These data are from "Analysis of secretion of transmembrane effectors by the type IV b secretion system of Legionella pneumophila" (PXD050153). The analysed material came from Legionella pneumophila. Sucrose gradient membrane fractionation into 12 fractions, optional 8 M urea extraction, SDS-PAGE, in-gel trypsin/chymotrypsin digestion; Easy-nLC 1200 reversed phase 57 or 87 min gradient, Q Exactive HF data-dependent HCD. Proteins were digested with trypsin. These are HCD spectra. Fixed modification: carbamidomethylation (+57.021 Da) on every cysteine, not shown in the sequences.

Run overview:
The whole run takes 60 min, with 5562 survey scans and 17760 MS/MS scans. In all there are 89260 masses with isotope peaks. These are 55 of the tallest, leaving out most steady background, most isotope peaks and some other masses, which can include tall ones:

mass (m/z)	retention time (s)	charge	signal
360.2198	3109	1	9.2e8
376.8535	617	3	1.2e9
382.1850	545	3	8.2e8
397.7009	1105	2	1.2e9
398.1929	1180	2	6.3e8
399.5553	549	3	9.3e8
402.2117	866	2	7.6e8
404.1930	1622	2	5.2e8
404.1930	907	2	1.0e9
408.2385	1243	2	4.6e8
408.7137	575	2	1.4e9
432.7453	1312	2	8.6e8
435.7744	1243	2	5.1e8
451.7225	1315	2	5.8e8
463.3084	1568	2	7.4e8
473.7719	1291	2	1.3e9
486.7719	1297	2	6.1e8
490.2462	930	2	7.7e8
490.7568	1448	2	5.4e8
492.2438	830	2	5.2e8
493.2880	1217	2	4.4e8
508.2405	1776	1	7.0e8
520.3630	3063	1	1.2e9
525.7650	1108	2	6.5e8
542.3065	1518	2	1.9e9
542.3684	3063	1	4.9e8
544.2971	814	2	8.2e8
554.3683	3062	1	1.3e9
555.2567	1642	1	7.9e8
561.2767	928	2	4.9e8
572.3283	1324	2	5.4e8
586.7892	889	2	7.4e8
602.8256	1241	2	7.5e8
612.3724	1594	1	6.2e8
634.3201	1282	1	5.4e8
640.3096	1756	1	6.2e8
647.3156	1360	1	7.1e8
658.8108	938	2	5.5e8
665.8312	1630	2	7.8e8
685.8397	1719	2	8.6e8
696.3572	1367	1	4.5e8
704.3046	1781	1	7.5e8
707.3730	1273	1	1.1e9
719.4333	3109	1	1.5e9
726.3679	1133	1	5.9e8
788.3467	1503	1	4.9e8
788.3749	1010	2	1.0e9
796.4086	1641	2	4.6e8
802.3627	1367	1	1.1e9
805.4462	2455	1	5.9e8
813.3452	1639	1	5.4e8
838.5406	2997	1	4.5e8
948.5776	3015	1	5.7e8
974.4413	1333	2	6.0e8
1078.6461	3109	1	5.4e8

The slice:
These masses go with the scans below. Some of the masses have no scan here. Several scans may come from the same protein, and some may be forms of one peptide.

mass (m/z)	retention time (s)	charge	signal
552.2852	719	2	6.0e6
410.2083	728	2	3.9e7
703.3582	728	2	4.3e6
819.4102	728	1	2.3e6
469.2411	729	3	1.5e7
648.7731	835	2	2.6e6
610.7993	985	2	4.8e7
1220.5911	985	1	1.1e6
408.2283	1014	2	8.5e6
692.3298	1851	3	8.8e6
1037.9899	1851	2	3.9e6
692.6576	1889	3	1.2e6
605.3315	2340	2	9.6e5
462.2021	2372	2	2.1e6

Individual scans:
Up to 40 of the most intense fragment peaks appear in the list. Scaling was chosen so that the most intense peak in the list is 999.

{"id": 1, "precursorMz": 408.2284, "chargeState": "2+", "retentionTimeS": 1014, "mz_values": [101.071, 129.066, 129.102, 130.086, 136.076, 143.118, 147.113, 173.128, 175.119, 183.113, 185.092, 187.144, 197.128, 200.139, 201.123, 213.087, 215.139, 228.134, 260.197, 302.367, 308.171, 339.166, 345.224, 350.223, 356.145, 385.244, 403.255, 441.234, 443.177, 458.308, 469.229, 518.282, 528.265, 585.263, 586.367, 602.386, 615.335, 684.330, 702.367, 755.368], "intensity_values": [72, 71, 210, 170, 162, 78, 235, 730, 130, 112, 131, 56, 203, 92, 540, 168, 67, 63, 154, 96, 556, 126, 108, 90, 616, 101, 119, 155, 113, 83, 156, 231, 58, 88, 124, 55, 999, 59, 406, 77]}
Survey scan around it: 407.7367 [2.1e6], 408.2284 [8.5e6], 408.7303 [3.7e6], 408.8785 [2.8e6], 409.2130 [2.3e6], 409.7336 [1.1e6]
What each peak is: [(147.113, "y1"), (260.197, "y2"), (403.255, "y3"), (518.282, "y4"), (615.335, "y5"), (308.171, "y5²⁺"), (702.367, "y6"), (201.123, "b2"), (129.102, "y1-H2O"), (130.086, "y1-NH3"), (385.244, "y3-H2O"), (183.113, "b2-H2O"), (173.128, "a2"), (185.092, "internal-SP"), (213.087, "internal-PD"), (356.145, "internal-PDE(+14.02)"), (443.177, "internal-SPDE(+14.02)"), (469.229, "internal-PDE(+14.02)I")]
Suggested sequence: ISPDE(+14.02)IK
P(correct): 75%
Next best: ISPEEIK 10%
More than one sequence is compatible with the scan.
Protein: Periplasmic chaperone PpiD (JBJ86_07665, A0AAN5PJ34), if the peptide is right

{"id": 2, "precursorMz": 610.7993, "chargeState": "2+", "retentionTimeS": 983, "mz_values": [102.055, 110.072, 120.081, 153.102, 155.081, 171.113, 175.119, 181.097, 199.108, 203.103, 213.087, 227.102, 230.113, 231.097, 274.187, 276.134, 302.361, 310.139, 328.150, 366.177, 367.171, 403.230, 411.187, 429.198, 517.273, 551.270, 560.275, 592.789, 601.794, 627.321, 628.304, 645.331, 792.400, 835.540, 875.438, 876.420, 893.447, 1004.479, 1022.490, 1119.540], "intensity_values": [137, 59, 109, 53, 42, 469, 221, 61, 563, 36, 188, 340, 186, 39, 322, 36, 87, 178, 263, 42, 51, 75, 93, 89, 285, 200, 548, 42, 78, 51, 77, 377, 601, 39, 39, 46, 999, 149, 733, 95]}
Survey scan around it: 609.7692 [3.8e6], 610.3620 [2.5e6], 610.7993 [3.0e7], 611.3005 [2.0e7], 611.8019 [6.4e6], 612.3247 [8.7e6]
What each peak is: [(175.119, "y1"), (274.187, "y2"), (403.230, "y3"), (517.273, "y4"), (645.331, "y5"), (792.400, "y6"), (893.447, "y7"), (1022.490, "y8"), (1119.540, "y9"), (560.275, "y9²⁺"), (199.108, "b2"), (328.150, "b3"), (429.198, "b4"), (627.321, "y5-H2O"), (628.304, "y5-NH3"), (875.438, "y7-H2O"), (876.420, "y7-NH3"), (1004.479, "y8-H2O"), (551.270, "y9-H2O²⁺"), (181.097, "b2-H2O"), (310.139, "b3-H2O"), (411.187, "b4-H2O"), (171.113, "a2"), (601.794, "precursor-H2O²⁺"), (203.103, "internal-ET-CO"), (213.087, "internal-ET-H2O"), (227.102, "internal-PE"), (231.097, "internal-ET"), (276.134, "internal-FQ"), (102.055, "imm. E"), (120.081, "imm. F")]
Suggested sequence: TPETFQNEVR
P(correct): 99%
Next best: nothing close
Protein: Periplasmic chaperone PpiD (JBJ86_07665, A0AAN5PJ34)

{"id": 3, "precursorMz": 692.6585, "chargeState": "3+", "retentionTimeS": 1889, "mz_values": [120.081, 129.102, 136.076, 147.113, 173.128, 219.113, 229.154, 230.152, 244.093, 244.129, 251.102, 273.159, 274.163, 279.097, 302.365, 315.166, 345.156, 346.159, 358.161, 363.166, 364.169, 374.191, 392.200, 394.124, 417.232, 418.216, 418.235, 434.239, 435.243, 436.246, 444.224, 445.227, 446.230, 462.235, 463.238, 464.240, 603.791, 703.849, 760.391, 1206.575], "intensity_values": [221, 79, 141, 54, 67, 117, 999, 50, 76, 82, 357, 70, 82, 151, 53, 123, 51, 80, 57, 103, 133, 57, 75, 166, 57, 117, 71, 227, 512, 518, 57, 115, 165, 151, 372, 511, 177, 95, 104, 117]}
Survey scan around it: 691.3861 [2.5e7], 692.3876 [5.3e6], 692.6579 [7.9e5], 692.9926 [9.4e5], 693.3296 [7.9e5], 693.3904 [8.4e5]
What each peak is: [(147.113, "y1"), (1206.575, "y10"), (603.791, "y10²⁺"), (703.849, "y12²⁺"), (760.391, "y13²⁺"), (279.097, "b2"), (394.124, "b3"), (129.102, "y1-H2O"), (445.227, "y7-H2O²⁺"), (251.102, "a2"), (120.081, "imm. F"), (136.076, "imm. Y")]
Suggested sequence: DYDYLTVPSDRFEQ(+0.98)QAK
P(correct): 50%
Next best: DYDYLTVPSDRFEQQ(+0.98)AK 30%
Positional isomers that this scan does not fully resolve.
Protein: Periplasmic chaperone PpiD (JBJ86_07665, A0AAN5PJ34)

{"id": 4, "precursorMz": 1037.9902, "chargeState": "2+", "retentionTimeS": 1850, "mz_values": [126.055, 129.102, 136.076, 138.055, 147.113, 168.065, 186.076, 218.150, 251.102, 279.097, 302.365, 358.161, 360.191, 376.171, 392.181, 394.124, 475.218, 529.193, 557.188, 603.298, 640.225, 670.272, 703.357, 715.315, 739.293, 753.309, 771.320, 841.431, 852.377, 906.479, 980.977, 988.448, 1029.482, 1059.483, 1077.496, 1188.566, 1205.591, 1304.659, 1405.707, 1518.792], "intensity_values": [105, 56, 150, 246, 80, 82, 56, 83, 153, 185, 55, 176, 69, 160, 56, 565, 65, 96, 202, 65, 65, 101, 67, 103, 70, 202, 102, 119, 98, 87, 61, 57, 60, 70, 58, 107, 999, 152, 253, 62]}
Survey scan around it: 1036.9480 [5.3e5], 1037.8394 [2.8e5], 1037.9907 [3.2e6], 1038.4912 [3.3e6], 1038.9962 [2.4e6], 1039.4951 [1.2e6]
What each peak is: [(147.113, "y1"), (218.150, "y2"), (906.479, "y7"), (1205.591, "y10"), (1304.659, "y11"), (1405.707, "y12"), (703.357, "y12²⁺"), (1518.792, "y13"), (841.431, "y14²⁺"), (279.097, "b2"), (394.124, "b3"), (557.188, "b4"), (670.272, "b5"), (771.320, "b6"), (129.102, "y1-H2O"), (1188.566, "y10-NH3"), (753.309, "b6-H2O"), (852.377, "b7-H2O"), (251.102, "a2"), (529.193, "a4"), (1029.482, "precursor-NH3²⁺"), (392.181, "internal-DYL"), (136.076, "imm. Y")]
Suggested sequence: DYDYLTVPSDRFEQQAK
P(correct): 99%
Next best: nothing close
Protein: Periplasmic chaperone PpiD (JBJ86_07665, A0AAN5PJ34)

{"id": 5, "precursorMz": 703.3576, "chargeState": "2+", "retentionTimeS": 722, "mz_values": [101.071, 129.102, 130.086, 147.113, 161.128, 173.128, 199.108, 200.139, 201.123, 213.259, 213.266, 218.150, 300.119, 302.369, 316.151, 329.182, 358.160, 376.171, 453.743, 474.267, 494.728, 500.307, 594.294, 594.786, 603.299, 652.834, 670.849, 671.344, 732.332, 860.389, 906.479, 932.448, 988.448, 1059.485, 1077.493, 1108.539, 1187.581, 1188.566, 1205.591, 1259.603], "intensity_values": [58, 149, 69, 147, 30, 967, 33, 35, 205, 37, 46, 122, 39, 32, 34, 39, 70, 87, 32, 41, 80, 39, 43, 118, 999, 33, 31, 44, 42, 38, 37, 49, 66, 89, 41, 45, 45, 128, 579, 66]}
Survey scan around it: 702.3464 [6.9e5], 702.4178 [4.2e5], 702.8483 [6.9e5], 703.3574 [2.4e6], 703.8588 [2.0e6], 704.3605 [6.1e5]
Compared with scan 4, the neutral mass is about 669.27 Da lighter. Shared peaks include scan 4's y1, y2, y7 and y10.
What each peak is: [(147.113, "y1"), (218.150, "y2"), (474.267, "y4"), (906.479, "y7"), (453.743, "y7²⁺"), (1108.539, "y9"), (1205.591, "y10"), (652.834, "y11²⁺"), (201.123, "b2"), (932.448, "b8"), (1188.566, "b10"), (594.786, "b10²⁺"), (1259.603, "b11"), (129.102, "y1-H2O"), (130.086, "y1-NH3"), (200.139, "y2-H2O"), (329.182, "y3-NH3"), (1187.581, "y10-H2O"), (594.294, "y10-H2O²⁺"), (173.128, "a2"), (300.119, "internal-PSD"), (732.332, "internal-PSDRFE"), (101.071, "imm. Q")]
Suggested sequence: TVPSDRFEQQAK
P(correct): 90%
Next best: TVPSDREFQQAK 5%
Two adjacent residues could be the other way round.
Protein: Periplasmic chaperone PpiD (JBJ86_07665, A0AAN5PJ34)

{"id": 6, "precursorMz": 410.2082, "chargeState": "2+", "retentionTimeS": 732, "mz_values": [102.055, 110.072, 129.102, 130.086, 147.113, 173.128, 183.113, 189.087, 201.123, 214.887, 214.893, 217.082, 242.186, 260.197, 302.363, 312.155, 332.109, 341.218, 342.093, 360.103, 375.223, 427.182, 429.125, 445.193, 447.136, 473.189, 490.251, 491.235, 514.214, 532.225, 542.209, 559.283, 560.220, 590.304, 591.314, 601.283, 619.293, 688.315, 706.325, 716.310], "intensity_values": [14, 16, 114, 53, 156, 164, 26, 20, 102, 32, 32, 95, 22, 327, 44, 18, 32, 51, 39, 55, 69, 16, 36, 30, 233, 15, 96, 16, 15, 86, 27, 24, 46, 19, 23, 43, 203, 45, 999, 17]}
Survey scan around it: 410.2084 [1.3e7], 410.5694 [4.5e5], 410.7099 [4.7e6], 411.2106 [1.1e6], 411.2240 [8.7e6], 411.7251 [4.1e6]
What each peak is: [(147.113, "y1"), (260.197, "y2"), (375.223, "y3"), (490.251, "y4"), (619.293, "y5"), (706.325, "y6"), (201.123, "b2"), (445.193, "b4"), (560.220, "b5"), (129.102, "y1-H2O"), (130.086, "y1-NH3"), (242.186, "y2-H2O"), (601.283, "y5-H2O"), (688.315, "y6-H2O"), (183.113, "b2-H2O"), (312.155, "b3-H2O"), (427.182, "b4-H2O"), (542.209, "b5-H2O"), (173.128, "a2"), (532.225, "a5"), (189.087, "internal-SE-CO"), (217.082, "internal-SE"), (332.109, "internal-SED"), (342.093, "internal-EDD-H2O"), (360.103, "internal-EDD"), (447.136, "internal-SEDD"), (473.189, "internal-EDDI"), (102.055, "imm. E")]
Suggested sequence: ISEDDIK
P(correct): 99%
Next best: nothing close
Protein: Periplasmic chaperone PpiD (JBJ86_07665, A0AAN5PJ34)

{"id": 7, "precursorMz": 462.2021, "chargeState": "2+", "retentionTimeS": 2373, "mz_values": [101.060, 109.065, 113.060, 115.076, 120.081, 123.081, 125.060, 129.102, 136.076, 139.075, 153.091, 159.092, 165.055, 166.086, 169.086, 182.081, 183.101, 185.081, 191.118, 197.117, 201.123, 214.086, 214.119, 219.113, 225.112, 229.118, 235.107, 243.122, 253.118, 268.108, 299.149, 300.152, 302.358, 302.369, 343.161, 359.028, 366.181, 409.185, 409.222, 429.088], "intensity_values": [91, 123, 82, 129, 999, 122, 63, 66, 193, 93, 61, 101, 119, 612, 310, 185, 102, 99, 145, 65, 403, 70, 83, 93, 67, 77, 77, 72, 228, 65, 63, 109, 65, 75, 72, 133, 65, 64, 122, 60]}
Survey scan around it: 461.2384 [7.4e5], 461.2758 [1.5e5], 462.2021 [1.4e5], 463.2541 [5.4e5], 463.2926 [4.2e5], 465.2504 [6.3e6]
What each peak is: [(166.086, "y1"), (253.118, "y2"), (219.113, "b2"), (366.181, "b3"), (235.107, "y2-H2O"), (191.118, "a2"), (120.081, "imm. F")]
Suggested sequence: FAFM(+15.99)GTSF
P(correct): 98%
Next best: nothing close
Protein: Periplasmic chaperone PpiD (JBJ86_07665, A0AAN5PJ34)

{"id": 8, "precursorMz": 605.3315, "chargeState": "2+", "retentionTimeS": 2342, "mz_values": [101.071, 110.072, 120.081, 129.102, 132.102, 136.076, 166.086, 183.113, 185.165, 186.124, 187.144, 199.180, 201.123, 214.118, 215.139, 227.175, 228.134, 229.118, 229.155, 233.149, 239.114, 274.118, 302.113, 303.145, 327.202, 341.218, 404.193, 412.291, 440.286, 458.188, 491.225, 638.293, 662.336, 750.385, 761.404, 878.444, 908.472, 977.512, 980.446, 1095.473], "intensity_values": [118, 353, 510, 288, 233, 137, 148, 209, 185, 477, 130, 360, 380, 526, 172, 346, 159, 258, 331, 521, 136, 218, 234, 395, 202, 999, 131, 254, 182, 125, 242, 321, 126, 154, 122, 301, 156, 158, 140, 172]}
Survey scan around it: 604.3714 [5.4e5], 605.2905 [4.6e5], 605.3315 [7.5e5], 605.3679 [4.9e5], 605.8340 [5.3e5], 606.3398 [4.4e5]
What each peak is: [(132.102, "y1"), (233.149, "y2"), (750.385, "b6"), (878.444, "b7"), (977.512, "b8"), (215.139, "y2-H2O"), (101.071, "imm. Q"), (120.081, "imm. F")]
Suggested sequence: KFMTLEQVTL
P(correct): 85%
Next best: nothing close
Protein: Periplasmic chaperone PpiD (JBJ86_07665, A0AAN5PJ34)

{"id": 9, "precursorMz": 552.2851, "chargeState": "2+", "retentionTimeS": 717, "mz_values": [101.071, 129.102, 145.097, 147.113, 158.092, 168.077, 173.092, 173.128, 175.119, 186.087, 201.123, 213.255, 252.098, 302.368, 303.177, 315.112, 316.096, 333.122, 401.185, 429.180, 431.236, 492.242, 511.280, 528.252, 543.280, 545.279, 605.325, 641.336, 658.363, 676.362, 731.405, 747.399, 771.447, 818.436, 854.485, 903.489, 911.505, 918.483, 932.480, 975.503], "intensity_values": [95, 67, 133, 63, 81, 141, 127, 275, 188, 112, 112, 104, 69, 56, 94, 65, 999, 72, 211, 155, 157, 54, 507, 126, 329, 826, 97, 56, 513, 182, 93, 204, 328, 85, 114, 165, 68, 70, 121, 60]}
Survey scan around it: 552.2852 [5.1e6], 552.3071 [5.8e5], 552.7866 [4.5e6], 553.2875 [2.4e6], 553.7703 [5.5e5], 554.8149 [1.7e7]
What each peak is: [(175.119, "y1"), (303.177, "y2"), (431.236, "y3"), (545.279, "y4"), (658.363, "y5"), (771.447, "y6"), (918.483, "y7"), (975.503, "y8"), (186.087, "b2"), (333.122, "b3"), (528.252, "y4-NH3"), (641.336, "y5-NH3"), (854.485, "y7-CH4SO"), (911.505, "y8-CH4SO"), (168.077, "b2-H2O"), (315.112, "b3-H2O"), (316.096, "b3-NH3"), (429.180, "b4-NH3"), (101.071, "a1"), (158.092, "a2"), (543.280, "precursor-H2O²⁺")]
Suggested sequence: QGM(+15.99)LLNQQR
P(correct): 99%
Next best: nothing close
Protein: Periplasmic chaperone PpiD (JBJ86_07665, A0AAN5PJ34)

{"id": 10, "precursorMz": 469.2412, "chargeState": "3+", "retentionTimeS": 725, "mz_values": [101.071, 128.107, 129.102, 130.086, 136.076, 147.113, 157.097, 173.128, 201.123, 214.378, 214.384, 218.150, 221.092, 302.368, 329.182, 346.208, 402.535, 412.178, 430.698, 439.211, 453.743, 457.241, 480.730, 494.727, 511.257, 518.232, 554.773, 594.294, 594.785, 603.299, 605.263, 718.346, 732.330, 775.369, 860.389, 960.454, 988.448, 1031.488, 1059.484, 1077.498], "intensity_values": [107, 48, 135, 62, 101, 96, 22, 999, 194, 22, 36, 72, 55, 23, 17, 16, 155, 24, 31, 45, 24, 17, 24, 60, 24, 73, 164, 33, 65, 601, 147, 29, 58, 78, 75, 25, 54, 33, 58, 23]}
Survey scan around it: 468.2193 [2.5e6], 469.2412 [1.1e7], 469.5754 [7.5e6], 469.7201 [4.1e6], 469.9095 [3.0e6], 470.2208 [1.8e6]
Same neutral mass as scan 5, in a different charge state and at about the same time. Recurring here: that scan's b2, b10²⁺, y1, y2 and y7²⁺.
What each peak is: [(147.113, "y1"), (218.150, "y2"), (346.208, "y3"), (453.743, "y7²⁺"), (511.257, "y8²⁺"), (554.773, "y9²⁺"), (402.535, "y10³⁺"), (201.123, "b2"), (594.785, "b10²⁺"), (129.102, "y1-H2O"), (130.086, "y1-NH3"), (329.182, "y3-NH3"), (457.241, "y4-NH3"), (594.294, "y10-H2O²⁺"), (173.128, "a2"), (732.330, "internal-PSDRFE"), (101.071, "imm. Q")]
Suggested sequence: TVPSDRFEQQAK
P(correct): 85%
Next best: TVPSDREFQQAK 10%
Two adjacent residues could be the other way round.
Protein: Periplasmic chaperone PpiD (JBJ86_07665, A0AAN5PJ34)

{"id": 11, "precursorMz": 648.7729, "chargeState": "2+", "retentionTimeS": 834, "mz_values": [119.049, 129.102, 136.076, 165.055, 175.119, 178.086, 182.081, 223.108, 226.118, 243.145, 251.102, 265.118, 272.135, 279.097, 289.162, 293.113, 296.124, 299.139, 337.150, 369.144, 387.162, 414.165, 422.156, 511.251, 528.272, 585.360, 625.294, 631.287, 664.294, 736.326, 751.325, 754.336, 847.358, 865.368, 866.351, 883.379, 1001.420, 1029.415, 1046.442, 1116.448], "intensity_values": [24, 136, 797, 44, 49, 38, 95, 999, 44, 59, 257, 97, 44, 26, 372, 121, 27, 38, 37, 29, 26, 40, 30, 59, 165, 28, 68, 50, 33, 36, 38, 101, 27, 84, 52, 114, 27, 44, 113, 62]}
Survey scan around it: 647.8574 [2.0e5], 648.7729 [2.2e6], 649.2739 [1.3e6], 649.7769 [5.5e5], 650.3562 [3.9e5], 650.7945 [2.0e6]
What each peak is: [(182.081, "y1"), (296.124, "y2"), (511.251, "y4"), (625.294, "y5"), (754.336, "y6"), (883.379, "y7"), (1046.442, "y8"), (251.102, "b2"), (414.165, "b3"), (1001.420, "b8"), (279.097, "y2-NH3"), (736.326, "y6-H2O"), (865.368, "y7-H2O"), (866.351, "y7-NH3"), (1029.415, "y8-NH3"), (223.108, "a2"), (243.145, "internal-NK"), (265.118, "internal-YE-CO"), (293.113, "internal-YE"), (422.156, "internal-YEE"), (136.076, "imm. Y")]
Suggested sequence: SYYEENKSNY
P(correct): 99%
Next best: nothing close
Protein: Periplasmic chaperone PpiD (JBJ86_07665, A0AAN5PJ34)

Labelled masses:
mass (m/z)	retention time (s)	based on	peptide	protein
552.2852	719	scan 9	QGM(+15.99)LLNQQR	Periplasmic chaperone PpiD (A0AAN5PJ34)
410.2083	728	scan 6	ISEDDIK	Periplasmic chaperone PpiD (A0AAN5PJ34)
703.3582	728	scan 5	TVPSDRFEQQAK	Periplasmic chaperone PpiD (A0AAN5PJ34)
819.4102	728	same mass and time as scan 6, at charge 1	ISEDDIK	Periplasmic chaperone PpiD (A0AAN5PJ34)
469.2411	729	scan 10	TVPSDRFEQQAK	Periplasmic chaperone PpiD (A0AAN5PJ34)
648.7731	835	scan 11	SYYEENKSNY	Periplasmic chaperone PpiD (A0AAN5PJ34)
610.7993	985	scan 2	TPETFQNEVR	Periplasmic chaperone PpiD (A0AAN5PJ34)
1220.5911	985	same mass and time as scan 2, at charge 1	TPETFQNEVR	Periplasmic chaperone PpiD (A0AAN5PJ34)
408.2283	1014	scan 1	ISPDE(+14.02)IK (uncertain)	Periplasmic chaperone PpiD (A0AAN5PJ34), if the peptide is right
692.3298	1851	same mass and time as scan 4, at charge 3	DYDYLTVPSDRFEQQAK	Periplasmic chaperone PpiD (A0AAN5PJ34)
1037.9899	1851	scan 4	DYDYLTVPSDRFEQQAK	Periplasmic chaperone PpiD (A0AAN5PJ34)
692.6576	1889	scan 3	DYDYLTVPSDRFEQ(+0.98)QAK (site uncertain)	Periplasmic chaperone PpiD (A0AAN5PJ34)
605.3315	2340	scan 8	KFMTLEQVTL	Periplasmic chaperone PpiD (A0AAN5PJ34)
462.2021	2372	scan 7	FAFM(+15.99)GTSF	Periplasmic chaperone PpiD (A0AAN5PJ34)

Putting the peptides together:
- Scans 2, 3, 4, 5, 6, 7, 8, 9, 10 and 11: 8 peptides of Periplasmic chaperone PpiD (JBJ86_07665, A0AAN5PJ34). These scans cover residues 141-167, 185-208, 217-226 and 249-258 of its 624 residues. Scan 1 may belong here too.